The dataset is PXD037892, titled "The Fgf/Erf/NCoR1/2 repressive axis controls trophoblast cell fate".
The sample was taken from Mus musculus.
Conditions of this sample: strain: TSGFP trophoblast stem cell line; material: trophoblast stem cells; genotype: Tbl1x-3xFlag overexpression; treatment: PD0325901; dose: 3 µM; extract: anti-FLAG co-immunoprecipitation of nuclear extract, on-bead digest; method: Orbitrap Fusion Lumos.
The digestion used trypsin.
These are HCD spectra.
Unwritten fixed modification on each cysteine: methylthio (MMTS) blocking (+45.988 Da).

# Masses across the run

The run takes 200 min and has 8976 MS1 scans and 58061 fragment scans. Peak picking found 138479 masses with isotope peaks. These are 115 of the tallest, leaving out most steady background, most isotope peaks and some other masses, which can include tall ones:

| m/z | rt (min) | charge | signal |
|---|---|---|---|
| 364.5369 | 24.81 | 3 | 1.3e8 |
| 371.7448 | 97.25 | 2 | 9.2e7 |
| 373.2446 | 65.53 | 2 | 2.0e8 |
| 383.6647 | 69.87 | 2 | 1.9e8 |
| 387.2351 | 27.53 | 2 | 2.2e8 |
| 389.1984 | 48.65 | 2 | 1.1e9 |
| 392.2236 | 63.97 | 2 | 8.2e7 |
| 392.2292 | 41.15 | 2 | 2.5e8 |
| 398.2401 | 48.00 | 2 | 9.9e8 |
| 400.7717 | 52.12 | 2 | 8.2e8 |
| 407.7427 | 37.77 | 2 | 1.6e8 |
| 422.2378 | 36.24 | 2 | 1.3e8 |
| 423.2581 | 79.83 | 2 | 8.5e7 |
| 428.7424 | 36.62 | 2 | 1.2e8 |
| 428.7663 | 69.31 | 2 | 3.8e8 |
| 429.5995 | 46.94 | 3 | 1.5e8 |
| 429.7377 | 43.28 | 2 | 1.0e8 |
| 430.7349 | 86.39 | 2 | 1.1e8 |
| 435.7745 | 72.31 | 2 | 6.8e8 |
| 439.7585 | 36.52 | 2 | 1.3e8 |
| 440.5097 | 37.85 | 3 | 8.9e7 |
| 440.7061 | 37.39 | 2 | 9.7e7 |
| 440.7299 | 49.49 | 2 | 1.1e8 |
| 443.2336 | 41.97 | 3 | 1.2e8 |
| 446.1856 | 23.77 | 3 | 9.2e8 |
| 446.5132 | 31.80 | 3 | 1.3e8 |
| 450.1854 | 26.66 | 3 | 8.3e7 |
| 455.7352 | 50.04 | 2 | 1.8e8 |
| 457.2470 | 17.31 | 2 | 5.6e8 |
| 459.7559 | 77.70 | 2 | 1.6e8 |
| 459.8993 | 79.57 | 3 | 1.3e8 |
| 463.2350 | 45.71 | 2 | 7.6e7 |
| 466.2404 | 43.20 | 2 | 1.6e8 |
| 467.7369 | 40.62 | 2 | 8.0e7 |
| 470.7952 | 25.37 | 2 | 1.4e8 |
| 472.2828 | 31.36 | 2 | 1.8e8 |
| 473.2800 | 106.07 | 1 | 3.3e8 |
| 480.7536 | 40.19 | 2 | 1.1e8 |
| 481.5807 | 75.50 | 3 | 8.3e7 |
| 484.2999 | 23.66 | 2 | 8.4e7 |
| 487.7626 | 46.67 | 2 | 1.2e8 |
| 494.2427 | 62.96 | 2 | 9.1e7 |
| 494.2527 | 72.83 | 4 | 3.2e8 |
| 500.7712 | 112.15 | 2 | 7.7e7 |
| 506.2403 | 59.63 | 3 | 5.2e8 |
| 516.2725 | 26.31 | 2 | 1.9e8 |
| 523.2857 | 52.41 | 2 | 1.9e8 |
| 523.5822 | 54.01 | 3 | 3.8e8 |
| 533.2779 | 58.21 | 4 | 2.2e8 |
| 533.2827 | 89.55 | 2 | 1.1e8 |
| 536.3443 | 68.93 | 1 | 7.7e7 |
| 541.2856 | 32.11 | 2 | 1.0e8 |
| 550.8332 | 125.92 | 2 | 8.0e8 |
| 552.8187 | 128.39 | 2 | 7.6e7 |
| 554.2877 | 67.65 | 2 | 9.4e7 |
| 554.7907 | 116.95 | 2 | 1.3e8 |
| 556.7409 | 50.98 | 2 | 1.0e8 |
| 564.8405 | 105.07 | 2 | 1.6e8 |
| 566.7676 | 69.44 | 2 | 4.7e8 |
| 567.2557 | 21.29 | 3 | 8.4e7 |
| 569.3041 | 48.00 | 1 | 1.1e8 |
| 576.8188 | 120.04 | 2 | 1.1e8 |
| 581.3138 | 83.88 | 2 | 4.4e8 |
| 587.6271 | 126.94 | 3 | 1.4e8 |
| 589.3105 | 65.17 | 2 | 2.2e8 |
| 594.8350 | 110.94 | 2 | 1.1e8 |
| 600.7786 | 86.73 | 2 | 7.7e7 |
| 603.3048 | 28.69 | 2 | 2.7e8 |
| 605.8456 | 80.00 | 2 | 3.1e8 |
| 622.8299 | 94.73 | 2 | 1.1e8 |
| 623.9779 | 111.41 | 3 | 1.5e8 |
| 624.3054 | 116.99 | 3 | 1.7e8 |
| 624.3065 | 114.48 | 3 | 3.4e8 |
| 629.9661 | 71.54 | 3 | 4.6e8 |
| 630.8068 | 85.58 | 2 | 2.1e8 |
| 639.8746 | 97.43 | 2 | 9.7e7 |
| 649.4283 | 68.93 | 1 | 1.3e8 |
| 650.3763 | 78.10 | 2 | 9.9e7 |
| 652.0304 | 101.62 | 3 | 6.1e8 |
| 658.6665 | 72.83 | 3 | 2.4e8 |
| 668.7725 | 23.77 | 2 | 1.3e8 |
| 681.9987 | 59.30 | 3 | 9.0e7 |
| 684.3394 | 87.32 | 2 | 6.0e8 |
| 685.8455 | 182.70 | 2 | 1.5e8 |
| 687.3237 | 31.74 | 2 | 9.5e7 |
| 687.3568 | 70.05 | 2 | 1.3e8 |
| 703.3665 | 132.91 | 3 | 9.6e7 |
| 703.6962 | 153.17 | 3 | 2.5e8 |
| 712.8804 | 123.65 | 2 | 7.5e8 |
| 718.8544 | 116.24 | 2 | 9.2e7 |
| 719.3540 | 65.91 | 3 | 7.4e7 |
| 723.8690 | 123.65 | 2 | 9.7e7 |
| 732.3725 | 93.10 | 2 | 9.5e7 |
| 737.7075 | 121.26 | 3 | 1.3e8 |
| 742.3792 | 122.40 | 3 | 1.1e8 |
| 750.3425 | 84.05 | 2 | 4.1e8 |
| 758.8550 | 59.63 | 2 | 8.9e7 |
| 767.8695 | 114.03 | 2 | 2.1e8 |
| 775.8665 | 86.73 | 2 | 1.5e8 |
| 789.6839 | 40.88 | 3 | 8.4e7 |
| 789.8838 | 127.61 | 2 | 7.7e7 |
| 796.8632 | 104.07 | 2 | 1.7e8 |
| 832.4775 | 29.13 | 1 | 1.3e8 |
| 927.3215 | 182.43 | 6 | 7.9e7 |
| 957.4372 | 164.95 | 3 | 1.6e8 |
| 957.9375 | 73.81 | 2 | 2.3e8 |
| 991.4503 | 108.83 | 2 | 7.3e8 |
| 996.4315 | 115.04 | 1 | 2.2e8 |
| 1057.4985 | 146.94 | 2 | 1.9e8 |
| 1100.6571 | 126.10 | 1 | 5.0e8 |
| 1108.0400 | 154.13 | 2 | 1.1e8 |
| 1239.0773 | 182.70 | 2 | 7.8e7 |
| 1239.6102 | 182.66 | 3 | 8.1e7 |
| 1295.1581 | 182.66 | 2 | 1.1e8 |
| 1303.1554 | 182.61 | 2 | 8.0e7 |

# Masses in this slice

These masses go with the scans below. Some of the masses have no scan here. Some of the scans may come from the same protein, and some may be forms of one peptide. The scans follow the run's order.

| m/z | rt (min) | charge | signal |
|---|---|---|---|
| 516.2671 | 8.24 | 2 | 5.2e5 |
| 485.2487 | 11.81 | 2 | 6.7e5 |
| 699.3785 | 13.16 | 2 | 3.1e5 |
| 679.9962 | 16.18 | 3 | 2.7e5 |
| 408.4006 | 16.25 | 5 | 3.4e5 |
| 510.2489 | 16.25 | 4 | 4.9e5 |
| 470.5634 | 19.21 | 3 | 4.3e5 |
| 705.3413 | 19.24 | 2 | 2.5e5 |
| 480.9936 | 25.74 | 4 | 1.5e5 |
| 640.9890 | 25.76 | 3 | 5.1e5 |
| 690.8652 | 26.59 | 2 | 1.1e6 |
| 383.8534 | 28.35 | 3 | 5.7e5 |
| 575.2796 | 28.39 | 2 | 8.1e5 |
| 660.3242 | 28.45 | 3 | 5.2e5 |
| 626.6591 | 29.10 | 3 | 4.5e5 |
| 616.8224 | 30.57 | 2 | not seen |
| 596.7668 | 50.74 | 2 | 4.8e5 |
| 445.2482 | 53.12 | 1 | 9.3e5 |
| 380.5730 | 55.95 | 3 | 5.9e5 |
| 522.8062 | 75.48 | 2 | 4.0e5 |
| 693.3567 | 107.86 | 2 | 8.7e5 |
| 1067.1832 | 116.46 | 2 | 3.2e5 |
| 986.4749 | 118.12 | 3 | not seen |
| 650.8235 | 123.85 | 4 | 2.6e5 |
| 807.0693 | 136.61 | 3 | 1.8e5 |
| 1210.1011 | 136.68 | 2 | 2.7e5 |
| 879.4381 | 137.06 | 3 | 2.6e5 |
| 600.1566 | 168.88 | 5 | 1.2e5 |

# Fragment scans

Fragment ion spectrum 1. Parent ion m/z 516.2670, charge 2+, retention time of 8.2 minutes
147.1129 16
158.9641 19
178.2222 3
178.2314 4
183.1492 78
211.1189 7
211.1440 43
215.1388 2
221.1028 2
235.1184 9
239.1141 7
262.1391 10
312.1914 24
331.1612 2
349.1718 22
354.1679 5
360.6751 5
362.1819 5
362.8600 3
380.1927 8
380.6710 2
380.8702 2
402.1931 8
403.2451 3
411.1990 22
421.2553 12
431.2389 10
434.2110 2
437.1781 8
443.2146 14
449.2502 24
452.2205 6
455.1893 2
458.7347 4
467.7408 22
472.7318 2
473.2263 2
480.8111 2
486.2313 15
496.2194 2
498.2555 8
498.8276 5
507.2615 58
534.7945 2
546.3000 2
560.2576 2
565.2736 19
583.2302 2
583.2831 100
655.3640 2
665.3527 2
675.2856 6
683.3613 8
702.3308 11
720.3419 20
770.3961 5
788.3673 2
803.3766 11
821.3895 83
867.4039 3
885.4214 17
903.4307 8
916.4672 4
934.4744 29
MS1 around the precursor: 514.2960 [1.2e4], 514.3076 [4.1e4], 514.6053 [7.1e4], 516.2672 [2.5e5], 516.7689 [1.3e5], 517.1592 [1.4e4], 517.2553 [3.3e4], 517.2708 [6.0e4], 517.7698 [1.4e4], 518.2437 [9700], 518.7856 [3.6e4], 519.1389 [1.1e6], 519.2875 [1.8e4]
ID: PLTHPHSDK
Certainty: high
Could also be: nothing close
From: PHD finger protein 3 (Phf3, B2RQG2)
Assignments: 147.1129: y1; 183.1492: a2; 211.1189: TH-CO internal; 211.1440: b2; 215.1388: LT internal; 221.1028: TH-H2O internal; 235.1184: HP internal; 239.1141: TH internal; 262.1391: y2; 312.1914: b3; 331.1612: y3-H2O; 349.1718: y3; 360.6751: y6²⁺; 402.1931: y7-H2O²⁺; 411.1990: y7²⁺; 421.2553: a4; 431.2389: b4-H2O; 434.2110: b8-H2O²⁺; 437.1781: PHSD internal; 443.2146: b8²⁺; 449.2502: b4; 458.7347: y8-H2O²⁺; 467.7408: y8²⁺; 473.2263: THPH internal; 486.2313: y4; 507.2615: parent-H2O²⁺; 546.3000: b5; 565.2736: y5-H2O; 583.2831: y5; 655.3640: a6; 665.3527: b6-H2O; 683.3613: b6; 702.3308: y6-H2O; 720.3419: y6; 770.3961: b7; 803.3766: y7-H2O; 821.3895: y7; 867.4039: b8-H2O; 885.4214: b8; 916.4672: y8-H2O; 934.4744: y8

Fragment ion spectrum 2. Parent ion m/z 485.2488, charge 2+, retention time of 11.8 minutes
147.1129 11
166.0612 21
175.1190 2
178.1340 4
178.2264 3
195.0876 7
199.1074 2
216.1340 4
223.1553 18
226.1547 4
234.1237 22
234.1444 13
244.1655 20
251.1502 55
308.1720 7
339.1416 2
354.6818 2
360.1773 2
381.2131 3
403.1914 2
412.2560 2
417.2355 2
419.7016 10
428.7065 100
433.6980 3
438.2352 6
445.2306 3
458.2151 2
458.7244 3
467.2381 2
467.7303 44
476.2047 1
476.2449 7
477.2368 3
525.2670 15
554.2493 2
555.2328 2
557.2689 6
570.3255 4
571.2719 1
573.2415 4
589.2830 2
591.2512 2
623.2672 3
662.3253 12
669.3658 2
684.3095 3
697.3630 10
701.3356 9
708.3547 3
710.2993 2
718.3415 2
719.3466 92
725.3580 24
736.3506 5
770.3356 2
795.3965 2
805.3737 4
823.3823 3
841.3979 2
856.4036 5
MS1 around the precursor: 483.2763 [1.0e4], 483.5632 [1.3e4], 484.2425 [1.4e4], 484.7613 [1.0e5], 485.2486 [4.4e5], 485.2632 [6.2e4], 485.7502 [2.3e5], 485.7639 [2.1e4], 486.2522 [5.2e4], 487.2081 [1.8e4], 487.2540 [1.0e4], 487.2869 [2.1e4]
ID: LHGHSGFSK
Certainty: high
Could also be: nothing close
From: PHD finger protein 3 (Phf3, B2RQG2)
Assignments: 147.1129: y1; 195.0876: HG internal; 216.1340: y2-H2O; 223.1553: a2; 234.1444: y2; 251.1502: b2; 308.1720: b3; 339.1416: GHSG internal; 360.1773: y7²⁺; 381.2131: y3; 403.1914: b8-H2O²⁺; 417.2355: a4; 419.7016: y8-H2O²⁺; 428.7065: y8²⁺; 438.2352: y4; 445.2306: b4; 476.2449: parent-H2O²⁺; 525.2670: y5; 571.2719: b6-H2O; 589.2830: b6; 662.3253: y6; 701.3356: y7-H2O; 708.3547: a7; 718.3415: b7-H2O; 719.3466: y7; 736.3506: b7; 805.3737: b8-H2O; 823.3823: b8; 856.4036: y8

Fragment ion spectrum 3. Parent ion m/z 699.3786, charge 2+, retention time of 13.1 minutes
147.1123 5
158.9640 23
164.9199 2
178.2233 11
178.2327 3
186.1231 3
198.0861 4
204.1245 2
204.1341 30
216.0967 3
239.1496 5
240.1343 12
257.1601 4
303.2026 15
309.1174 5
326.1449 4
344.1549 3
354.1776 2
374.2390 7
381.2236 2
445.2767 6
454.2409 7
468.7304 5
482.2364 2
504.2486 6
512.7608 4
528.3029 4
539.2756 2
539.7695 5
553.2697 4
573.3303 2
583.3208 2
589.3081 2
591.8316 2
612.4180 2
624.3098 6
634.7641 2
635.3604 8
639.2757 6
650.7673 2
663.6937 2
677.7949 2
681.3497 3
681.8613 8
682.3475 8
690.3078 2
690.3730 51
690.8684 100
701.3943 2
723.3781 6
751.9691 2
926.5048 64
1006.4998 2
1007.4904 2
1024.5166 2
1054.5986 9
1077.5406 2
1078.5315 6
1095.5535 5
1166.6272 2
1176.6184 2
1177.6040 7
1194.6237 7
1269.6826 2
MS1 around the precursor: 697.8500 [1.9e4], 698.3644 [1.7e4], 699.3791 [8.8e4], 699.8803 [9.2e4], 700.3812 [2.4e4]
ID: QSQKPQQQAAVGK
Certainty: high
Could also be: nothing close
From: PHD finger protein 3 (Phf3, B2RQG2)
Assignments: 147.1123: y1; 186.1231: y2-H2O; 198.0861: b2-H2O; 204.1341: y2; 216.0967: b2; 257.1601: QK internal; 303.2026: y3; 326.1449: b3-H2O; 344.1549: b3; 354.1776: PQQ internal; 374.2390: y4; 445.2767: y5; 454.2409: b4-H2O; 468.7304: b8-NH3²⁺; 482.2364: PQQQ internal; 504.2486: b9-NH3²⁺; 512.7608: b9²⁺; 539.2756: b10-H2O²⁺; 539.7695: b10-NH3²⁺; 553.2697: PQQQA internal; 573.3303: y6; 583.3208: y11-NH3²⁺; 591.8316: y11²⁺; 624.3098: PQQQAA internal; 690.3730: parent-H2O²⁺; 690.8684: parent-NH3²⁺; 701.3943: y7; 926.5048: y9; 1006.4998: b9-H2O; 1007.4904: b9-NH3; 1024.5166: b9; 1054.5986: y10; 1077.5406: b10-H2O; 1078.5315: b10-NH3; 1095.5535: b10; 1166.6272: a11; 1176.6184: b11-H2O; 1177.6040: b11-NH3; 1194.6237: b11; 1269.6826: y12

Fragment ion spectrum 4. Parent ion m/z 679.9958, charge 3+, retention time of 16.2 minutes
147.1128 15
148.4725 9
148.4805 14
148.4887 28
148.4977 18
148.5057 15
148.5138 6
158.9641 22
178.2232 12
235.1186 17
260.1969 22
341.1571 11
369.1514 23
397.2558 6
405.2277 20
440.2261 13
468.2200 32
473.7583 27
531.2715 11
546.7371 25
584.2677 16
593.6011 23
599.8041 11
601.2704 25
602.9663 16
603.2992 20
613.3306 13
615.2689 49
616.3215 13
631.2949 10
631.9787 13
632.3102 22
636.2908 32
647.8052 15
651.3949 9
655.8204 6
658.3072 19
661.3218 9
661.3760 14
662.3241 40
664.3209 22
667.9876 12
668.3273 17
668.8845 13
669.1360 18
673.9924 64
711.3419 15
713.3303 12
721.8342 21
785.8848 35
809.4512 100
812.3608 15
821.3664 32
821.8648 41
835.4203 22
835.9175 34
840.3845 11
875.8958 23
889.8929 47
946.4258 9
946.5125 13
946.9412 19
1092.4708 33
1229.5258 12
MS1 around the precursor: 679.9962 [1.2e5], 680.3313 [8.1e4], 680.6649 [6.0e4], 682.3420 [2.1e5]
ID: GSSHVKDEHDHPVSEHLK
Certainty: high
Could also be: nothing close
From: PHD finger protein 3 (Phf3, B2RQG2)
Assignments: 147.1128: y1; 235.1186: HP internal; 260.1969: y2; 341.1571: a4; 369.1514: b4; 397.2558: y3; 405.2277: y7²⁺; 440.2261: a5; 468.2200: b5; 473.7583: y8²⁺; 531.2715: y9²⁺; 546.7371: b10²⁺; 599.8041: y10²⁺; 602.9663: y15³⁺; 603.2992: y15³⁺ iso1; 613.3306: y5; 615.2689: b11²⁺; 631.9787: y16³⁺; 632.3102: y16³⁺ iso1; 664.3209: y11²⁺; 673.9924: parent-H2O³⁺; 711.3419: b7; 713.3303: b13²⁺; 721.8342: y12²⁺; 785.8848: y13²⁺; 809.4512: y7; 812.3608: b15-H2O²⁺; 821.3664: b15²⁺; 821.8648: b15²⁺ iso1; 835.4203: y14²⁺; 835.9175: y14²⁺ iso1; 840.3845: b8; 889.8929: b16²⁺; 946.5125: y8; 1092.4708: b10; 1229.5258: b11

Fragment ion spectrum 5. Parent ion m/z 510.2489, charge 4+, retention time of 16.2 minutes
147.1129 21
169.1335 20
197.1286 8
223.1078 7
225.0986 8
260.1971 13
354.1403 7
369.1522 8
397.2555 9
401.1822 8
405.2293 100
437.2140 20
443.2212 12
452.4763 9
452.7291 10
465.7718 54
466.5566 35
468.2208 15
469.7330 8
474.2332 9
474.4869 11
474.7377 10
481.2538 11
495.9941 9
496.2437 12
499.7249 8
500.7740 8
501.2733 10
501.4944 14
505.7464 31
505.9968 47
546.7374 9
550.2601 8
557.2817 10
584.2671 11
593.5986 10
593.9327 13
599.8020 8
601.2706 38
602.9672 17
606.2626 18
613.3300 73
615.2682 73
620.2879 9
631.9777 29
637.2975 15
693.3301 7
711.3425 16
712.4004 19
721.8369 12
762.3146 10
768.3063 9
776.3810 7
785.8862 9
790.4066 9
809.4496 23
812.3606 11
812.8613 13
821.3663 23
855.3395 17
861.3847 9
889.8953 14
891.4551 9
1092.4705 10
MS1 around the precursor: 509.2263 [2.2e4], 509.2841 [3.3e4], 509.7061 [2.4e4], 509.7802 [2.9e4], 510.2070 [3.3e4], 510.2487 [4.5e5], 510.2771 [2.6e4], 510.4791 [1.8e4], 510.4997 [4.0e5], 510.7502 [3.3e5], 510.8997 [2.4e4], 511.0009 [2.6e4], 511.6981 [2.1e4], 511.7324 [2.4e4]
Same neutral mass as scan 4, in a different charge state and at about the same time. Shared peaks include scan 4's y5, y7, y7²⁺, y10²⁺, y12²⁺, y13²⁺, y15³⁺ and y16³⁺.
ID: GSSHVKDEHDHPVSEHLK
Certainty: high
Could also be: nothing close
From: PHD finger protein 3 (Phf3, B2RQG2)
Assignments: 147.1129: y1; 169.1335: PV-CO internal; 197.1286: PV internal; 225.0986: SH internal; 260.1971: y2; 354.1403: SEH internal; 369.1522: b4; 397.2555: y3; 405.2293: y7²⁺; 443.2212: y11³⁺; 452.4763: y15⁴⁺; 452.7291: y15⁴⁺ iso1; 468.2208: b5; 474.2332: y16⁴⁺; 474.4869: y16⁴⁺ iso1; 474.7377: y16⁴⁺ iso2; 495.9941: y17⁴⁺; 496.2437: y17⁴⁺ iso1; 505.7464: parent-H2O⁴⁺; 505.9968: parent-NH3⁴⁺; 546.7374: b10²⁺; 550.2601: PVSEH internal; 557.2817: y14³⁺; 593.5986: b16³⁺; 593.9327: b16³⁺ iso1; 599.8020: y10²⁺; 602.9672: y15³⁺; 606.2626: b11-H2O²⁺; 613.3300: y5; 615.2682: b11²⁺; 631.9777: y16³⁺; 693.3301: b7-H2O; 711.3425: b7; 712.4004: y6; 721.8369: y12²⁺; 785.8862: y13²⁺; 809.4496: y7; 812.3606: b15-H2O²⁺; 812.8613: b15-H2O²⁺ iso1; 821.3663: b15²⁺; 889.8953: b16²⁺; 1092.4705: b10

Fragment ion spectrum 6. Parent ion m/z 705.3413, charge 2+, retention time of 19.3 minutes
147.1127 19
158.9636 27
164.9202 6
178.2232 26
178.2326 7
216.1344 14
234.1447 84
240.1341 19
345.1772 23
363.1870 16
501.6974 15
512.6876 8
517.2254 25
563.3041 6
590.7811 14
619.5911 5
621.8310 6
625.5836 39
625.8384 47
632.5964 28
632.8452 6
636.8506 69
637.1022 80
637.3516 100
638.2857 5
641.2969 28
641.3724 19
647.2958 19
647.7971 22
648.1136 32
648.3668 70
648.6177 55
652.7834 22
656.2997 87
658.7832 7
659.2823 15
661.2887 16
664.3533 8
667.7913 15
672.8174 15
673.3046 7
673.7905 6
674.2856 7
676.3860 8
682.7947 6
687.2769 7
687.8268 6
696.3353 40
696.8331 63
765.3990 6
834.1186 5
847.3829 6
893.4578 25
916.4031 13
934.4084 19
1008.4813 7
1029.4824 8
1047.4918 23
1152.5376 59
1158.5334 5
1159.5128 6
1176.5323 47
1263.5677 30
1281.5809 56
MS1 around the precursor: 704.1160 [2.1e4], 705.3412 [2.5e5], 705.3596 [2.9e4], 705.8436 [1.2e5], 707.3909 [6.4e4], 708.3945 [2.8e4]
ID: KEGSDQTTSIESK
Certainty: high
Could also be: nothing close
From: PHD finger protein 3 (Phf3, B2RQG2)
Assignments: 147.1127: y1; 216.1344: y2-H2O; 234.1447: y2; 240.1341: b2-H2O; 345.1772: y3-H2O; 363.1870: y3; 517.2254: b5; 563.3041: y5; 641.2969: y12²⁺; 664.3533: y6; 696.3353: parent-H2O²⁺; 696.8331: parent-NH3²⁺; 765.3990: y7; 847.3829: b8; 893.4578: y8; 916.4031: b9-H2O; 934.4084: b9; 1008.4813: y9; 1029.4824: b10-H2O; 1047.4918: b10; 1152.5376: y11; 1158.5334: b11-H2O; 1159.5128: b11-NH3; 1176.5323: b11; 1263.5677: b12; 1281.5809: y12

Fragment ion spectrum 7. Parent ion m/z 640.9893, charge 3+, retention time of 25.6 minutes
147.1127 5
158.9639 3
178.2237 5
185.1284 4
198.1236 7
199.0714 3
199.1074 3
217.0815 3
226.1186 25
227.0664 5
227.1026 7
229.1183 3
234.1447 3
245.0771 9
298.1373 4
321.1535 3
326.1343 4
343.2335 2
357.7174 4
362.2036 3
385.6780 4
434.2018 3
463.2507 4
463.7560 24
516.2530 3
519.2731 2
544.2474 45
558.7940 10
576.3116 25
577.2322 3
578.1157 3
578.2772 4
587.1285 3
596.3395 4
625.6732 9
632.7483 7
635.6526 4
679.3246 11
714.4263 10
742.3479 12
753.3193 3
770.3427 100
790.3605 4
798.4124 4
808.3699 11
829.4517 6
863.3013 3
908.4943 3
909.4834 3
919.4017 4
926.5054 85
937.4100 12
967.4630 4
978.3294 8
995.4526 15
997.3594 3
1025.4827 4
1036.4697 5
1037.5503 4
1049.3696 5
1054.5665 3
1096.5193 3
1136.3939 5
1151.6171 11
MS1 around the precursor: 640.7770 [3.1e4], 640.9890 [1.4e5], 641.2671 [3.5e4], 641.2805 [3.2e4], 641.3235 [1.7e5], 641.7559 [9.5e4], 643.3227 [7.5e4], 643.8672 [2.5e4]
ID: RNSGEPEPQPDSQRPVK
Certainty: high
Could also be: nothing close
From: PHD finger protein 3 (Phf3, B2RQG2)
Assignments: 147.1127: y1; 198.1236: PQ-CO internal; 199.1074: EP-CO internal; 226.1186: PQ internal; 227.1026: EP internal; 321.1535: b6²⁺; 343.2335: y3; 357.7174: y6²⁺; 385.6780: b7²⁺; 434.2018: b8²⁺; 463.7560: y8²⁺; 516.2530: a5; 519.2731: y9-NH3²⁺; 544.2474: b5; 576.3116: y10²⁺; 714.4263: y6; 742.3479: a7; 753.3193: b7-NH3; 770.3427: b7; 829.4517: y7; 908.4943: y8-H2O; 909.4834: y8-NH3; 926.5054: y8; 967.4630: a9; 995.4526: b9; 1054.5665: y9; 1151.6171: y10

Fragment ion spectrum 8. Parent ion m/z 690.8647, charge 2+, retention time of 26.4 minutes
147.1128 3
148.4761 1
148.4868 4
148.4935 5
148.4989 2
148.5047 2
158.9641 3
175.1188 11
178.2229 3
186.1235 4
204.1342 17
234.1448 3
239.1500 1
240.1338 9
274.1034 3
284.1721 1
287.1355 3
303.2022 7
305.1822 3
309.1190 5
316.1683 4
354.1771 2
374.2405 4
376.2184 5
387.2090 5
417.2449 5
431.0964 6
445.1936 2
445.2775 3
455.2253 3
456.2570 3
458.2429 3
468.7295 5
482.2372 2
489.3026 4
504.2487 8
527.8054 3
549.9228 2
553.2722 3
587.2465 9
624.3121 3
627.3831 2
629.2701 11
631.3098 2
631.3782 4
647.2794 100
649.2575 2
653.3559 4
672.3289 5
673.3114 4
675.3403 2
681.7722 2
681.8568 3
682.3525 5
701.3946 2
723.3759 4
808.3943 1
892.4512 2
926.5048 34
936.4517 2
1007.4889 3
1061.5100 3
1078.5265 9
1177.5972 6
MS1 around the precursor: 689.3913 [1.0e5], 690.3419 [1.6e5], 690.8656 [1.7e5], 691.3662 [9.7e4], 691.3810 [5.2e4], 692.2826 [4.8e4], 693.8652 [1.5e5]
Relative to scan 3, this peptide measures about 17.03 Da lighter. Shared peaks include that scan's y1, y2, y3, y4, y5, y7 and y9. Shifted by that mass, divided by the ion's charge: that scan's b9 to 1007.4889, b9²⁺ to 504.2487, b10 to 1078.5265, b11 to 1177.5972.
ID: (pyro)-QSQKPQQQAAVGK
Certainty: high
Could also be: nothing close
From: PHD finger protein 3 (Phf3, B2RQG2)
Assignments: 147.1128: y1; 186.1235: y2-H2O; 204.1342: y2; 303.2022: y3; 309.1190: b3-H2O; 354.1771: PQQ internal; 374.2405: y4; 445.2775: y5; 455.2253: b4; 468.7295: b8²⁺; 482.2372: PQQQ internal; 504.2487: b9²⁺; 527.8054: y10²⁺; 553.2722: PQQQA internal; 624.3121: PQQQAA internal; 681.8568: parent-H2O²⁺; 682.3525: parent-NH3²⁺; 701.3946: y7; 808.3943: b7; 926.5048: y9; 936.4517: b8; 1007.4889: b9; 1061.5100: b10-NH3; 1078.5265: b10; 1177.5972: b11

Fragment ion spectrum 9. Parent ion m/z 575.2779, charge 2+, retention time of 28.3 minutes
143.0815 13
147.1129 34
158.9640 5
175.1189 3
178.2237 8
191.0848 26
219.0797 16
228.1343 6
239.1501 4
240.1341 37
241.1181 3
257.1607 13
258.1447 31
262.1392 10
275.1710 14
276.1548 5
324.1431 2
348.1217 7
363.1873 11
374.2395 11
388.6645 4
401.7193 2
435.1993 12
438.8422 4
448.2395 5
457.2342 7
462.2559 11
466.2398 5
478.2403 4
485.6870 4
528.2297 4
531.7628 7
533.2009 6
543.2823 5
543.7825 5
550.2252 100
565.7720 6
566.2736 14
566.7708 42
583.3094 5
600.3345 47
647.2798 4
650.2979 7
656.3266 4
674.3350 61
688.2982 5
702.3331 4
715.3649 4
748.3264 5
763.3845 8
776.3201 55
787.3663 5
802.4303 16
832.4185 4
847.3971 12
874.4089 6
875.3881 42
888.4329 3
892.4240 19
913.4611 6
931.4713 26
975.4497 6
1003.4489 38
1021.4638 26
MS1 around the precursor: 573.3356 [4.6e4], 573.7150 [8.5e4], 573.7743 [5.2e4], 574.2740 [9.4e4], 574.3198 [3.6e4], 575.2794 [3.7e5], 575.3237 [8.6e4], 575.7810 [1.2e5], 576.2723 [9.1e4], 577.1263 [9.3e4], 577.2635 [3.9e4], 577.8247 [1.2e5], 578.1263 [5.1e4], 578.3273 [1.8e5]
ID: SMEKPDVSEK
Certainty: high
Could also be: nothing close
From: PHD finger protein 3 (Phf3, B2RQG2)
Assignments: 147.1129: y1; 191.0848: a2; 219.0797: b2; 258.1447: y2-H2O; 276.1548: y2; 348.1217: b3; 363.1873: y3; 401.7193: y7²⁺; 457.2342: y8-H2O²⁺; 462.2559: y4; 466.2398: y8²⁺; 528.2297: PDVSE internal; 531.7628: y9²⁺; 566.2736: parent-H2O²⁺; 656.3266: y6-H2O; 674.3350: y6; 688.2982: b6; 787.3663: b7; 802.4303: y7; 913.4611: y8-H2O; 931.4713: y8; 975.4497: a9; 1003.4489: b9
Looks chimeric with: KEELSDSVDK, 2+, precursor 575.29. Ions: 262.1392: y2; 448.2395: y4; 650.2979: y6; 702.3331: b6; 763.3845: y7; 888.4329: b8; 892.4240: y8; 1021.4638: y9

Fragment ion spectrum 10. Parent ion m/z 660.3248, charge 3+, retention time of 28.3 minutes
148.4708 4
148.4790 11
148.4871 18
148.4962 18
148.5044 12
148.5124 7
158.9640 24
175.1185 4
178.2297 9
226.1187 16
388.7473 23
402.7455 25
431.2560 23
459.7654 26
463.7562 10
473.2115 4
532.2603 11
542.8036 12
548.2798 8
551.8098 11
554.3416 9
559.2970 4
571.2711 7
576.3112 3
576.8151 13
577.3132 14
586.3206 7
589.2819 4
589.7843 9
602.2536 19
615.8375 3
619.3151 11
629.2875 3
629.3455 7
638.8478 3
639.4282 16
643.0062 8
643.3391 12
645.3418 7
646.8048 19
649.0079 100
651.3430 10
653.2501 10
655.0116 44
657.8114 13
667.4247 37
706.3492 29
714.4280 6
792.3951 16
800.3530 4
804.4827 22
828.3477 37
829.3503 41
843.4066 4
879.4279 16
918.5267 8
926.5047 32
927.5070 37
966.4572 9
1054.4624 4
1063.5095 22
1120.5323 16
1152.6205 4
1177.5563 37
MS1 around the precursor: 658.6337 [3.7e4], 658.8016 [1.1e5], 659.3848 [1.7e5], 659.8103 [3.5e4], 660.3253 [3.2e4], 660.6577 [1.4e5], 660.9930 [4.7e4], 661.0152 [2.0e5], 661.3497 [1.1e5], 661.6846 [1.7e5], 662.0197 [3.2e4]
ID: RNSDEPEPQPDSQRPVK
Certainty: fairly high
Could also be: nothing close
From: a variant or close relative of PHD finger protein 3 (Phf3, B2RQG2)
Assignments: 463.7562: y8²⁺; 473.2115: b4; 576.3112: y10²⁺; 602.2536: b5; 714.4280: y6; 800.3530: a7; 828.3477: b7; 926.5047: y8; 927.5070: y8 iso1

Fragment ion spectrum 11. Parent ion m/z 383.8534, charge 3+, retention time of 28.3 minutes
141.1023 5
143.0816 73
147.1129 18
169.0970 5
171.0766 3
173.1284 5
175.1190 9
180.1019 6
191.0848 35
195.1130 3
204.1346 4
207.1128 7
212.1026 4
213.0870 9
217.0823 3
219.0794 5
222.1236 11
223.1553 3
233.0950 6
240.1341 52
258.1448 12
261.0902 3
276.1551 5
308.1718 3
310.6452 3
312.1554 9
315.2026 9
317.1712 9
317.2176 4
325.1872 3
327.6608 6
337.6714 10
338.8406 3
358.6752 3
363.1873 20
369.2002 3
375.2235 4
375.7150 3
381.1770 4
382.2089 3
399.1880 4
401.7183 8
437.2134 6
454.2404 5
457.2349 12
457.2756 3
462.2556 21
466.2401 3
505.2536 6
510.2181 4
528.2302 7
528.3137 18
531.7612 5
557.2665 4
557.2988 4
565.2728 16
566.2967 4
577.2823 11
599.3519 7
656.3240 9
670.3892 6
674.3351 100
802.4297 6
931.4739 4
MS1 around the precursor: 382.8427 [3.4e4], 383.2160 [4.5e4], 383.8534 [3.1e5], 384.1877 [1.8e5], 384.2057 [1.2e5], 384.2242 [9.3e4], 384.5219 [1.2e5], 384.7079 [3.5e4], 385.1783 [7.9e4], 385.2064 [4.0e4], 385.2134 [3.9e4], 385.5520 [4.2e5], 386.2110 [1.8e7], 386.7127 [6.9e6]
The same neutral mass as scan 9, at another charge and at about the same time. The peaks in common include scan 9's y3, y4, y6, y7, y7²⁺, y8, y8²⁺ and y9²⁺.
ID: SMEKPDVSEK
Certainty: high
Could also be: nothing close
From: PHD finger protein 3 (Phf3, B2RQG2)
Assignments: 147.1129: y1; 191.0848: a2; 213.0870: PD internal; 217.0823: SE internal; 219.0794: b2; 233.0950: ME-CO internal; 258.1448: y2-H2O; 261.0902: ME internal; 276.1551: y2; 312.1554: PDV internal; 337.6714: y6²⁺; 363.1873: y3; 399.1880: PDVS internal; 401.7183: y7²⁺; 457.2349: y8-H2O²⁺; 462.2556: y4; 466.2401: y8²⁺; 528.2302: PDVSE internal; 531.7612: y9²⁺; 577.2823: y5; 656.3240: y6-H2O; 674.3351: y6; 802.4297: y7; 931.4739: y8

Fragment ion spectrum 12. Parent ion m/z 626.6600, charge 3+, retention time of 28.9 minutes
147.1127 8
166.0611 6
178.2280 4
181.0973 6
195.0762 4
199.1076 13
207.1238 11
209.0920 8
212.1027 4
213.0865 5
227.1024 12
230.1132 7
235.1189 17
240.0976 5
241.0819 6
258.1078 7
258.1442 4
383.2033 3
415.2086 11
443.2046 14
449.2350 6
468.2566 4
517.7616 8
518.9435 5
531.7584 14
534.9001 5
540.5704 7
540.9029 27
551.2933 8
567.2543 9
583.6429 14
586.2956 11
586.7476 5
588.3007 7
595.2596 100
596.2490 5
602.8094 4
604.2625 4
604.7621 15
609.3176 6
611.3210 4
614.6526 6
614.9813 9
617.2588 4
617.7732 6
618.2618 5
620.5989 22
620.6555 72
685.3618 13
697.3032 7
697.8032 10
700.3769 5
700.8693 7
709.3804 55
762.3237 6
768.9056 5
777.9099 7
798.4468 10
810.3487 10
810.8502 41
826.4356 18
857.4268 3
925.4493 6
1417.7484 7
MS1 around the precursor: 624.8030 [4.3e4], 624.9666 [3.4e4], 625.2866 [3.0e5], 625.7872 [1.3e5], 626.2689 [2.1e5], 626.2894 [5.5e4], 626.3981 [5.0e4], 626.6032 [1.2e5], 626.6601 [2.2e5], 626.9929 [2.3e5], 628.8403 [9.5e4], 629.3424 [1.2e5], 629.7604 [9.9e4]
ID: EPPHPVQTGHLVHSSQK
Certainty: high
Could also be: nothing close
From: PHD finger protein 3 (Phf3, B2RQG2)
Assignments: 147.1127: y1; 199.1076: a2; 207.1238: PH-CO internal; 209.0920: b2-H2O; 212.1027: QT-H2O internal; 227.1024: b2; 230.1132: QT internal; 235.1189: PH internal; 258.1442: y2-NH3; 443.2046: b4-H2O; 449.2350: y4; 468.2566: y8²⁺; 518.9435: y14³⁺; 531.7584: b10-H2O²⁺; 551.2933: y15³⁺; 583.6429: y16³⁺; 586.2956: y5; 588.3007: b11-H2O²⁺; 602.8094: y11-NH3²⁺; 611.3210: y11²⁺; 620.6555: parent-H2O³⁺; 685.3618: y6; 700.3769: y13-H2O²⁺; 700.8693: y13-NH3²⁺; 709.3804: y13²⁺; 768.9056: y14-H2O²⁺; 777.9099: y14²⁺; 798.4468: y7; 826.4356: y15²⁺; 857.4268: b16-H2O²⁺; 925.4493: b9-H2O; 1417.7484: y13

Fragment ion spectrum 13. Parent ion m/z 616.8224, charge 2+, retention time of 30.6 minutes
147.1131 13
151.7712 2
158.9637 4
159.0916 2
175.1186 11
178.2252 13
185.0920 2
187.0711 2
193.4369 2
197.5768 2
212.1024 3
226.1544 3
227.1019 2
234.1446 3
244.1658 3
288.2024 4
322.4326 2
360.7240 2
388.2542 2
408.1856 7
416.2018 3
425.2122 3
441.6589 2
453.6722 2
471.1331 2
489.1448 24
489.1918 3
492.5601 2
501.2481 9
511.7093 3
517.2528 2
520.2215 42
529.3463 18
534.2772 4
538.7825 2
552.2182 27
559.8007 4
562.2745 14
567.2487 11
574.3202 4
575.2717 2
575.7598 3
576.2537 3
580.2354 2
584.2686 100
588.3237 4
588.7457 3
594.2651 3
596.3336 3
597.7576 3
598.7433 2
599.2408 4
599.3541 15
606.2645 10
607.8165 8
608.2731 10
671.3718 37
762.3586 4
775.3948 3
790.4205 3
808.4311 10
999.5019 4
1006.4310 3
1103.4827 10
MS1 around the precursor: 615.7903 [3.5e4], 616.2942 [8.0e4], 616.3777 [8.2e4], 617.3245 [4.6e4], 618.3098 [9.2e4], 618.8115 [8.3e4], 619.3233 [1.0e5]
ID: GGPNVHPPAATSK
Certainty: high
Could also be: nothing close
From: PHD finger protein 3 (Phf3, B2RQG2)
Assignments: 147.1131: y1; 212.1024: b3; 234.1446: y2; 408.1856: b5-NH3; 425.2122: b5; 534.2772: a6; 559.8007: y11²⁺; 562.2745: b6; 574.3202: y6; 607.8165: parent-H2O²⁺; 671.3718: y7; 790.4205: y8-H2O; 808.4311: y8; 999.5019: b11

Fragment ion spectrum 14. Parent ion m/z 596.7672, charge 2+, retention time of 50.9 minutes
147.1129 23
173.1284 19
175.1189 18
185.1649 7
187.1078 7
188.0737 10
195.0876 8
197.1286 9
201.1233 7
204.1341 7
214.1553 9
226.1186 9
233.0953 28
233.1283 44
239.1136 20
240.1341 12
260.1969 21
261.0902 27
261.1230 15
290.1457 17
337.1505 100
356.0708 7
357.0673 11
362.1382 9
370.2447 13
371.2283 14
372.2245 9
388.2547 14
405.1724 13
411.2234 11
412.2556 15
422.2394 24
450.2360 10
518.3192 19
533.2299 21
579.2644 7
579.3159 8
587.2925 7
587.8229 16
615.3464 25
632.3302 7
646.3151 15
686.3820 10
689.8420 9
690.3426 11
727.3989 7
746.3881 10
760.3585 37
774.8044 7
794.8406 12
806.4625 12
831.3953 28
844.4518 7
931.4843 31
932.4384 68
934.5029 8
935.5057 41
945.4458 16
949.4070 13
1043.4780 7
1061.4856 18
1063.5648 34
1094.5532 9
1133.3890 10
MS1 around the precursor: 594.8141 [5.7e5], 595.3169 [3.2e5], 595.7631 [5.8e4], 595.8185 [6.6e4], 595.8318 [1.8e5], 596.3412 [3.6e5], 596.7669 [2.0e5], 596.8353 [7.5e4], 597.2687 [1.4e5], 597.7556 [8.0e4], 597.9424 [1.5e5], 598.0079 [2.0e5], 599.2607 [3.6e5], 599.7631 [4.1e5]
ID: METANLQDDR
Certainty: high
Could also be: nothing close
From: PHD finger protein 3 (Phf3, B2RQG2)
Assignments: 175.1189: y1; 233.0953: a2; 261.0902: b2; 290.1457: y2; 362.1382: b3; 405.1724: y3; 533.2299: y4; 646.3151: y5; 760.3585: y6; 831.3953: y7; 932.4384: y8; 1043.4780: y9-H2O; 1061.4856: y9

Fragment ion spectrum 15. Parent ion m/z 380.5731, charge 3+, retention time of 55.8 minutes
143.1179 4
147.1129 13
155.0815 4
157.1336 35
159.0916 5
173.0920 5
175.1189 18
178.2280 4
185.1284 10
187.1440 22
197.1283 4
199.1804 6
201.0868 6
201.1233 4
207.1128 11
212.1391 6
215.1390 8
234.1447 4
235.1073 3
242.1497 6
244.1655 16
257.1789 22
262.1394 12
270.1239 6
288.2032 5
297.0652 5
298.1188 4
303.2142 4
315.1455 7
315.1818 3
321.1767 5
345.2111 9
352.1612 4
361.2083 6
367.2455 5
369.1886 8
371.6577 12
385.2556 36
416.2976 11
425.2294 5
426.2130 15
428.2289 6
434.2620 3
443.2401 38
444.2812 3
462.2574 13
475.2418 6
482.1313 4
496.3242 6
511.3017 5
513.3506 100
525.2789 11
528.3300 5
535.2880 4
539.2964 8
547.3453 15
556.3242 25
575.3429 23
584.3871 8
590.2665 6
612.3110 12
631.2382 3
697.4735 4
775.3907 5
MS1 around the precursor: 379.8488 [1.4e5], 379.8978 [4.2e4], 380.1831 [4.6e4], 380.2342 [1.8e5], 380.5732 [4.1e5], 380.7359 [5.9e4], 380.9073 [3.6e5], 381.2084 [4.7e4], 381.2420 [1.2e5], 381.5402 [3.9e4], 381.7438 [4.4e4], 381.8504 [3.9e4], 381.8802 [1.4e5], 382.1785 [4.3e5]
ID: KWQLAPLRK
Certainty: high
Could also be: nothing close
From: PHD finger protein 3 (Phf3, B2RQG2)
Assignments: 147.1129: y1; 159.0916: imm W; 257.1789: y4²⁺; 303.2142: y2; 315.1818: b2; 367.2455: PLR internal; 416.2976: y3; 425.2294: b3-H2O; 426.2130: b3-NH3; 428.2289: WQL internal; 443.2401: b3; 496.3242: y4-NH3; 513.3506: y4; 528.3300: a4; 539.2964: b4-NH3; 556.3242: b4; 584.3871: y5; 697.4735: y6

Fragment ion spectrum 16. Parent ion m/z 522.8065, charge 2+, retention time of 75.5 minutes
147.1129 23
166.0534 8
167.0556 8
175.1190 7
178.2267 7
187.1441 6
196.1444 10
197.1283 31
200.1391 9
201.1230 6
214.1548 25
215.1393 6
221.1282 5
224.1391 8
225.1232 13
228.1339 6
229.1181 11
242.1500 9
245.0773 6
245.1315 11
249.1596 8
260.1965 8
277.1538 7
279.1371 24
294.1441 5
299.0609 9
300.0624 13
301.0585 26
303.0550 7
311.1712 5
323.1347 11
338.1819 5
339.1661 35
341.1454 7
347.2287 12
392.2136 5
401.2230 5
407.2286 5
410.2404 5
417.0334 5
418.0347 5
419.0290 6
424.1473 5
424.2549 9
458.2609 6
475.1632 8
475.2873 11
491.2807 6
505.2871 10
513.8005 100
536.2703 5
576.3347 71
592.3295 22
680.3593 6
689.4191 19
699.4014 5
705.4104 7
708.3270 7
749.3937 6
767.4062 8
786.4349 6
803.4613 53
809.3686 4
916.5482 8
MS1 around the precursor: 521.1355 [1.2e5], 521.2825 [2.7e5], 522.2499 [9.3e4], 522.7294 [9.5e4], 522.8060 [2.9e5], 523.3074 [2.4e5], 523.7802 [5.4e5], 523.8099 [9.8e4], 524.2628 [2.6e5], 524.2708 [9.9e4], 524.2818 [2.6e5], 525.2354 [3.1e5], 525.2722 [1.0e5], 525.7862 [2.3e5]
ID: QLNITQSIK
Certainty: high
Could also be: nothing close
From: PHD finger protein 3 (Phf3, B2RQG2)
Assignments: 147.1129: y1; 187.1441: IT-CO internal; 197.1283: IT-H2O internal; 200.1391: LN-CO internal; 201.1230: SI internal; 214.1548: a2; 215.1393: IT internal; 224.1391: b2-H2O; 225.1232: b2-NH3; 228.1339: LN internal; 242.1500: b2; 260.1965: y2; 338.1819: b3-H2O; 339.1661: b3-NH3; 347.2287: y3; 458.2609: y4-NH3; 475.2873: y4; 513.8005: parent-H2O²⁺; 576.3347: y5; 689.4191: y6; 767.4062: b7-H2O; 786.4349: y7-NH3; 803.4613: y7; 916.5482: y8

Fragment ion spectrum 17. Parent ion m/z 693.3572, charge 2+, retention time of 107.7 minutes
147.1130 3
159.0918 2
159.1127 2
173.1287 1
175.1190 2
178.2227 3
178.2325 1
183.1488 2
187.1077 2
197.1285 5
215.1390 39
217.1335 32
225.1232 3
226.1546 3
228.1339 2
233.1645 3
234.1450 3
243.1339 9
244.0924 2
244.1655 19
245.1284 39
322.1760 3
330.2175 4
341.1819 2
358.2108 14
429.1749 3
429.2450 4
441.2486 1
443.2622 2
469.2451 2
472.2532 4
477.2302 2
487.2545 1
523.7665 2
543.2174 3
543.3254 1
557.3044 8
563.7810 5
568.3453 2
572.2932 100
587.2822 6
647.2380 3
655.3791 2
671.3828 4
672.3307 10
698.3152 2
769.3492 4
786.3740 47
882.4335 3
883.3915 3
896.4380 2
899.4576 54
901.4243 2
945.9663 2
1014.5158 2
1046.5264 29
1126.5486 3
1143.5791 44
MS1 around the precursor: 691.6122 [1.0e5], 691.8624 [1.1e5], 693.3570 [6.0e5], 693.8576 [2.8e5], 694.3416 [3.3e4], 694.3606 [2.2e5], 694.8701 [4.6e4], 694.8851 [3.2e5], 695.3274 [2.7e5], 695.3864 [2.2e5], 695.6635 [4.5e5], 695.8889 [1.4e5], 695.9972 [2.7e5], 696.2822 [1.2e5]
ID: EIPFINDQANPK
Certainty: high
Could also be: nothing close
From: PHD finger protein 3 (Phf3, B2RQG2)
Assignments: 147.1130: y1; 215.1390: a2; 217.1335: PF-CO internal; 225.1232: b2-H2O; 226.1546: y2-H2O; 228.1339: IN internal; 243.1339: b2; 244.0924: DQ internal; 244.1655: y2; 245.1284: PF internal; 322.1760: b3-H2O; 341.1819: y3-NH3; 358.2108: y3; 429.1749: NDQA internal; 429.2450: y4; 469.2451: b4-H2O; 472.2532: PFIN internal; 487.2545: b4; 523.7665: y9²⁺; 557.3044: y5; 563.7810: y10-NH3²⁺; 572.2932: y10²⁺; 587.2822: PFIND internal; 672.3307: y6; 769.3492: y7-NH3; 786.3740: y7; 882.4335: y8-NH3; 899.4576: y8; 1046.5264: y9; 1126.5486: y10-NH3; 1143.5791: y10

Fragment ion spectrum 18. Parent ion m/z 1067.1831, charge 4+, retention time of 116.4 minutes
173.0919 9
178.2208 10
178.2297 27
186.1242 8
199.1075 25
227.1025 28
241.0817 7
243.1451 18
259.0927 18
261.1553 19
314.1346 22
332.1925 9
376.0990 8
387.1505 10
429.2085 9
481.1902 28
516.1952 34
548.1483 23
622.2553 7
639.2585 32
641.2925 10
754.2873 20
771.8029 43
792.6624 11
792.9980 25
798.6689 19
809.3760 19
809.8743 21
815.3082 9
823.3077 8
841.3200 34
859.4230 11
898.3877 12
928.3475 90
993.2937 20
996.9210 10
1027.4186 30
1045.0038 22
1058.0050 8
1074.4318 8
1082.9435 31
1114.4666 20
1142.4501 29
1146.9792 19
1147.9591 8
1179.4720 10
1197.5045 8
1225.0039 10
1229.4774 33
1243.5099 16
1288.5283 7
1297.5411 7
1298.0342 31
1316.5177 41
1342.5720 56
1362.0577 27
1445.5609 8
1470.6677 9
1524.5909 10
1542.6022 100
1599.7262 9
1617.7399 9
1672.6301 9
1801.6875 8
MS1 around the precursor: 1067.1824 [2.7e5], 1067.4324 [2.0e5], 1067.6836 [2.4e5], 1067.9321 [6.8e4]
ID: DAGGKPDQESEEVKFPCEGDQTAEEPESSDVSSDSACANK picked at isotope +1
Certainty: high
Could also be: nothing close
From: PHD finger protein 3 (Phf3, B2RQG2)
Assignments: 173.0919: TA internal; 186.1242: GK internal; 199.1075: EP-CO internal; 227.1025: EP internal; 241.0817: EE-H2O internal; 243.1451: y2-H2O; 259.0927: EE internal; 261.1553: y2; 314.1346: PES internal; 332.1925: y3; 376.0990: PCE internal; 429.2085: b5; 481.1902: y4; 516.1952: PESSD internal; 548.1483: PCEGD internal; 622.2553: b12²⁺; 639.2585: y6; 641.2925: b7; 754.2873: y7; 771.8029: y15²⁺; 798.6689: b22³⁺; 809.3760: b15²⁺; 809.8743: b15²⁺ iso1; 823.3077: y8-H2O; 841.3200: y8; 898.3877: b9; 928.3475: y9; 996.9210: b18²⁺; 1027.4186: y10; 1074.4318: b20-NH3²⁺; 1082.9435: b20²⁺; 1114.4666: b11; 1142.4501: y11; 1146.9792: b21²⁺; 1197.5045: b22²⁺; 1229.4774: y12; 1243.5099: b12; 1288.5283: b24-H2O²⁺; 1297.5411: b24²⁺; 1298.0342: b24²⁺ iso1; 1316.5177: y13; 1342.5720: b13; 1362.0577: b25²⁺; 1445.5609: y14; 1470.6677: b14; 1524.5909: y15-H2O; 1542.6022: y15; 1599.7262: b15-H2O; 1617.7399: b15

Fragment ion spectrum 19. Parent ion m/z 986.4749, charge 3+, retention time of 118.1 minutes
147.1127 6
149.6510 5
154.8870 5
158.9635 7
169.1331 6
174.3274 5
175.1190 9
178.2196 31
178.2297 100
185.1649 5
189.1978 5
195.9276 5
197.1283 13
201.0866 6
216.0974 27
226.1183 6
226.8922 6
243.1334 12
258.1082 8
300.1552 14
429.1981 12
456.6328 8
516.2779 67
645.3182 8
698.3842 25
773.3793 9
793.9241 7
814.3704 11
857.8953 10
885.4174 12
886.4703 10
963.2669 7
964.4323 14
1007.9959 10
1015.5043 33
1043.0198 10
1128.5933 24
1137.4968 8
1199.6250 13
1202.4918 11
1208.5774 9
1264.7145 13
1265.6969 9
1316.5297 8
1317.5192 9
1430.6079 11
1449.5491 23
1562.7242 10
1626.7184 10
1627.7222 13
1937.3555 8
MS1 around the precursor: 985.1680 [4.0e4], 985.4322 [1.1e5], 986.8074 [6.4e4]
ID: GEIEIESDAPMKEQEAAIEIQEPSANK picked at isotope +1
Certainty: fairly high
Could also be: nothing close
From: PHD finger protein 3 (Phf3, B2RQG2)
Assignments: 147.1127: y1; 300.1552: b3; 429.1981: b4; 516.2779: y5; 645.3182: y6; 773.3793: y7; 886.4703: y8; 1015.5043: y9; 1128.5933: y10; 1199.6250: y11

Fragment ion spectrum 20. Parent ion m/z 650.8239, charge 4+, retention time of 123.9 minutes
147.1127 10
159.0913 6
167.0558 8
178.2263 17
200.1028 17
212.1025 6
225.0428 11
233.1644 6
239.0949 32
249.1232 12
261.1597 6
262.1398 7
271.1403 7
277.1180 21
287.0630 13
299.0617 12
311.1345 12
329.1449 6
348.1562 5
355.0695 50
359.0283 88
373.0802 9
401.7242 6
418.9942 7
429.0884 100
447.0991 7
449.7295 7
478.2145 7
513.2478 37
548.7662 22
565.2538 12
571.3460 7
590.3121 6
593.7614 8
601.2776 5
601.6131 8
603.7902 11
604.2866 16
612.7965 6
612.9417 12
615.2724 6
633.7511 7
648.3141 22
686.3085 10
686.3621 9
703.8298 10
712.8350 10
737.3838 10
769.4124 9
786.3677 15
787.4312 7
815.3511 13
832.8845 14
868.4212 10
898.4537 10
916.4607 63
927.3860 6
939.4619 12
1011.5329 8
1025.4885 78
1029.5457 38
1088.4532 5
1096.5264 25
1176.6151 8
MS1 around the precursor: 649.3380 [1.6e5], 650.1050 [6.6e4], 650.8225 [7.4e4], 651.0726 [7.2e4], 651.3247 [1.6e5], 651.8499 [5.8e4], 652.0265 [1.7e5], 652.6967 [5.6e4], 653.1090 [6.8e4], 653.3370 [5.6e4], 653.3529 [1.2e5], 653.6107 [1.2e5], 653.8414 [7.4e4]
ID: KTDILDTEIFEAQAPIEAHSEDK
Certainty: high
Could also be: nothing close
From: PHD finger protein 3 (Phf3, B2RQG2)
Assignments: 147.1127: y1; 200.1028: AQ internal; 233.1644: IF-CO internal; 249.1232: FE-CO internal; 261.1597: IF internal; 262.1398: y2; 271.1403: AQA internal; 277.1180: FE internal; 311.1345: EAQ-H2O internal; 329.1449: EAQ internal; 348.1562: FEA internal; 449.7295: b8-H2O²⁺; 478.2145: y4; 513.2478: y9²⁺; 548.7662: y10²⁺; 571.3460: b5; 603.7902: y11-H2O²⁺; 604.2866: y11-NH3²⁺; 612.7965: y11²⁺; 615.2724: y5; 648.3141: y12²⁺; 686.3085: y6; 703.8298: y13-H2O²⁺; 712.8350: y13²⁺; 769.4124: b7-H2O; 786.3677: y14²⁺; 815.3511: y7; 898.4537: b8-H2O; 916.4607: b8; 1011.5329: b9-H2O; 1025.4885: y9; 1029.5457: b9; 1096.5264: y10; 1176.6151: b10

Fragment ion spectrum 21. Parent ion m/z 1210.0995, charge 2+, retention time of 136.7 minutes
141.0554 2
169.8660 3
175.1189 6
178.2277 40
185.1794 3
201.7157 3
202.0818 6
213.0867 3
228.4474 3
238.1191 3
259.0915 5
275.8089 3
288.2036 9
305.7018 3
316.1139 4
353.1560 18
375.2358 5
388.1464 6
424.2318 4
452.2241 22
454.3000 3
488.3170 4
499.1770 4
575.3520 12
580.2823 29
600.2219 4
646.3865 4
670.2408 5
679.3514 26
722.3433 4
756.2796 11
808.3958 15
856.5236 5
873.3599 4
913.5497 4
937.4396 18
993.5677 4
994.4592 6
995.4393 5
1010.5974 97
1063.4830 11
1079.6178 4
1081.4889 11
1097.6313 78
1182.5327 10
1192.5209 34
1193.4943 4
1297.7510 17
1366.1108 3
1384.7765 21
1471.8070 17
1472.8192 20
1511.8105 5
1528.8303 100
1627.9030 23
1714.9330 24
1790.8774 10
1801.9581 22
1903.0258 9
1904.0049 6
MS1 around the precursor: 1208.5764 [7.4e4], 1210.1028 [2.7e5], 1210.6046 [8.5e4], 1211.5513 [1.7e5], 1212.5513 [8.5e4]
ID: NSGEETSSVGSSSISPGPLASLSLR
Certainty: high
Could also be: nothing close
From: PHD finger protein 3 (Phf3, B2RQG2)
Assignments: 175.1189: y1; 202.0818: b2; 259.0915: EE internal; 288.2036: y2; 316.1139: GEE internal; 375.2358: y3; 388.1464: b4; 488.3170: y4; 499.1770: b5-H2O; 575.3520: y5; 600.2219: b6-H2O; 646.3865: y6; 856.5236: y8; 873.3599: b9-H2O; 913.5497: y9; 993.5677: y10-NH3; 1010.5974: y10; 1079.6178: y11-H2O; 1097.6313: y11; 1297.7510: y13; 1384.7765: y14; 1471.8070: y15; 1472.8192: y15 iso1; 1511.8105: y16-NH3; 1528.8303: y16; 1627.9030: y17; 1714.9330: y18; 1801.9581: y19; 1903.0258: y20

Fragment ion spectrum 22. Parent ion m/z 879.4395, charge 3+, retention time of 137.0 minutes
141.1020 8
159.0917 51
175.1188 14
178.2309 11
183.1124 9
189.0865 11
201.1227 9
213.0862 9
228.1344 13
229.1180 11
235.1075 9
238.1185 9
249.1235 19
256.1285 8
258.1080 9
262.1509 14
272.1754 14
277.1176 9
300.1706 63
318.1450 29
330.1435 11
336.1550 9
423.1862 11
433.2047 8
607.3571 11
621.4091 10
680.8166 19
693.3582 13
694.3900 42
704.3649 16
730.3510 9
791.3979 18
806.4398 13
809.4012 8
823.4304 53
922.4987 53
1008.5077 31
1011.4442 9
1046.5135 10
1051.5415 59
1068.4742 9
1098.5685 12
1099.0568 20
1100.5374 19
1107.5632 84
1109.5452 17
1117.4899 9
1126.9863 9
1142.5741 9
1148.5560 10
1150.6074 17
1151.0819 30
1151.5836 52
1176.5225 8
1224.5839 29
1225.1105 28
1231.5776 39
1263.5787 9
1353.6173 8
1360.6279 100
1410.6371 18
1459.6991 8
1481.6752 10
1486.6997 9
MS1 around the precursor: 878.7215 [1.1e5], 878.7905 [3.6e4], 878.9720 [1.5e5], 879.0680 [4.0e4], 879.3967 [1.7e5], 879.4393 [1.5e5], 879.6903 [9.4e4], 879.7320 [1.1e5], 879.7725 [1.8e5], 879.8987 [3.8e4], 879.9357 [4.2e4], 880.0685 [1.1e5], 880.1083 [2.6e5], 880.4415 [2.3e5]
ID: STFSPTPRPEMPGTVEVESTFLAR
Certainty: high
Could also be: nothing close
From: PHD finger protein 3 (Phf3, B2RQG2)
Assignments: 175.1188: y1; 183.1124: TV-H2O internal; 189.0865: b2; 201.1227: TV internal; 229.1180: VE internal; 235.1075: FS internal; 238.1185: PGT-H2O internal; 249.1235: TF internal; 256.1285: PGT internal; 318.1450: b3-H2O; 336.1550: b3; 423.1862: b4; 433.2047: TFSP internal; 607.3571: y5; 694.3900: y6; 823.4304: y7; 922.4987: y8; 1008.5077: y18²⁺; 1051.5415: y9; 1098.5685: y20-H2O²⁺; 1099.0568: y20-NH3²⁺; 1100.5374: b10; 1107.5632: y20²⁺; 1142.5741: y21-NH3²⁺; 1150.6074: y10; 1151.0819: y21²⁺; 1151.5836: y21²⁺ iso1; 1231.5776: b11; 1486.6997: b14
Looks chimeric with: LWVPDEEVSPETMVK, 2+, precursor 879.93. Ions: 300.1706: b2; 704.3649: y6; 791.3979: y7; 1148.5560: y10; 1263.5787: y11; 1360.6279: y12; 1459.6991: y13

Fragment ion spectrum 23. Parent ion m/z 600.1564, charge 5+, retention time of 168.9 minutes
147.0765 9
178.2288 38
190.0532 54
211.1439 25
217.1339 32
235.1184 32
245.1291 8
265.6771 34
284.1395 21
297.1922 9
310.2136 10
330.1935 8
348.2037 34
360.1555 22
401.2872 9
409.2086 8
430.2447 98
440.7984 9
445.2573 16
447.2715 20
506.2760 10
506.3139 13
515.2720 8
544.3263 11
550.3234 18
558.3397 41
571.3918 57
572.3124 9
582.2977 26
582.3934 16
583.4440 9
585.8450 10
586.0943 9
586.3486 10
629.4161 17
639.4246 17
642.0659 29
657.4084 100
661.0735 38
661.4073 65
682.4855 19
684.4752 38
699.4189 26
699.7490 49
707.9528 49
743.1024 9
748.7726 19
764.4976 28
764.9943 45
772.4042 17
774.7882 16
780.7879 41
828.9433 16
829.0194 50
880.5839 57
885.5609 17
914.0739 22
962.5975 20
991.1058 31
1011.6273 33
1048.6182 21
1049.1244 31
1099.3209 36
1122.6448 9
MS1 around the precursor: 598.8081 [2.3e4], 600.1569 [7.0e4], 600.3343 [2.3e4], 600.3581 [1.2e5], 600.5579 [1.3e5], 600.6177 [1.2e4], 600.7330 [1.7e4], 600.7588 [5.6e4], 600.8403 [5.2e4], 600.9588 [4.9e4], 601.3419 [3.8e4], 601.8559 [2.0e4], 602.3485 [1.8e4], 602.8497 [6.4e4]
ID: IPHPLVPFDGPGLELHRPNLLLGLIIR
Certainty: high
Could also be: nothing close
From: PHD finger protein 3 (Phf3, B2RQG2)
Assignments: 211.1439: b2; 217.1339: PF-CO internal; 235.1184: PH internal; 245.1291: PF internal; 310.2136: PLV internal; 330.1935: b3-H2O; 348.2037: b3; 360.1555: PFD internal; 401.2872: y3; 445.2573: b4; 447.2715: HPLV internal; 544.3263: PHPLV internal; 558.3397: b5; 571.3918: y5; 629.4161: a6; 639.4246: y11²⁺; 642.0659: y17³⁺; 657.4084: b6; 661.0735: y18³⁺; 661.4073: y18³⁺ iso1; 684.4752: y6; 699.4189: y19³⁺; 699.7490: y19³⁺ iso1; 707.9528: y12²⁺; 764.4976: y13²⁺; 764.9943: y13²⁺ iso1; 780.7879: y21³⁺; 829.0194: y14²⁺; 885.5609: y15²⁺; 914.0739: y16²⁺; 962.5975: y17²⁺; 991.1058: y18²⁺; 1048.6182: y19²⁺; 1049.1244: y19²⁺ iso1

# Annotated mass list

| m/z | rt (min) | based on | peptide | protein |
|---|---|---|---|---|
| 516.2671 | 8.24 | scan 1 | PLTHPHSDK | Phf3 |
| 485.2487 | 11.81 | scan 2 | LHGHSGFSK | Phf3 |
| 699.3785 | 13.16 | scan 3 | QSQKPQQQAAVGK | Phf3 |
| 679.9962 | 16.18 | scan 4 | GSSHVKDEHDHPVSEHLK | Phf3 |
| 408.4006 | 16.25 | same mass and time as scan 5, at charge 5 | GSSHVKDEHDHPVSEHLK | Phf3 |
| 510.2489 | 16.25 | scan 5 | GSSHVKDEHDHPVSEHLK | Phf3 |
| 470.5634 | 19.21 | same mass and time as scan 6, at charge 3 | KEGSDQTTSIESK | Phf3 |
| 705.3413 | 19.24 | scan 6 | KEGSDQTTSIESK | Phf3 |
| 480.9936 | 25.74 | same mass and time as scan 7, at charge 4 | RNSGEPEPQPDSQRPVK | Phf3 |
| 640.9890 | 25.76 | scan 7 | RNSGEPEPQPDSQRPVK | Phf3 |
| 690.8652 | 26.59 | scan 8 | (pyro)-QSQKPQQQAAVGK | Phf3 |
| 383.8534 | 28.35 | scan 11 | SMEKPDVSEK | Phf3 |
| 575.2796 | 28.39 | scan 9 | SMEKPDVSEK | Phf3 |
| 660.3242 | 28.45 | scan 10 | RNSDEPEPQPDSQRPVK | a variant or close relative of Phf3 |
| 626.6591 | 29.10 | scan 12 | EPPHPVQTGHLVHSSQK | Phf3 |
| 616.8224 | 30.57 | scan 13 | GGPNVHPPAATSK | Phf3 |
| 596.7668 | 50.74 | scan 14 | METANLQDDR | Phf3 |
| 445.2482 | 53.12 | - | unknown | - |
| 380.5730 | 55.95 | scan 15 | KWQLAPLRK | Phf3 |
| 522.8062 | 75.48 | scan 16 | QLNITQSIK | Phf3 |
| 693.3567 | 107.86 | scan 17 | EIPFINDQANPK | Phf3 |
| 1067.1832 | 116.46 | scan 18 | DAGGKPDQESEEVKFPCEGDQTAEEPESSDVSSDSACANK picked at isotope +1 | Phf3 |
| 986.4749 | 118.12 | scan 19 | GEIEIESDAPMKEQEAAIEIQEPSANK picked at isotope +1 | Phf3 |
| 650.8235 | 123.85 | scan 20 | KTDILDTEIFEAQAPIEAHSEDK | Phf3 |
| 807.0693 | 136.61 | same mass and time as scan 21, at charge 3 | NSGEETSSVGSSSISPGPLASLSLR | Phf3 |
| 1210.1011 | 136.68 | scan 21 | NSGEETSSVGSSSISPGPLASLSLR | Phf3 |
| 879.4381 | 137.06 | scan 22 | STFSPTPRPEMPGTVEVESTFLAR | Phf3 |
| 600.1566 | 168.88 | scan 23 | IPHPLVPFDGPGLELHRPNLLLGLIIR | Phf3 |

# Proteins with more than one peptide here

- Scans 1, 2, 3, 4, 5, 6, 7, 8, 9, 10, 11, 12, 13, 14, 15, 16, 17, 18, 19, 20, 21, 22 and 23: 20 peptides of PHD finger protein 3 (Phf3, B2RQG2) or of its close relatives.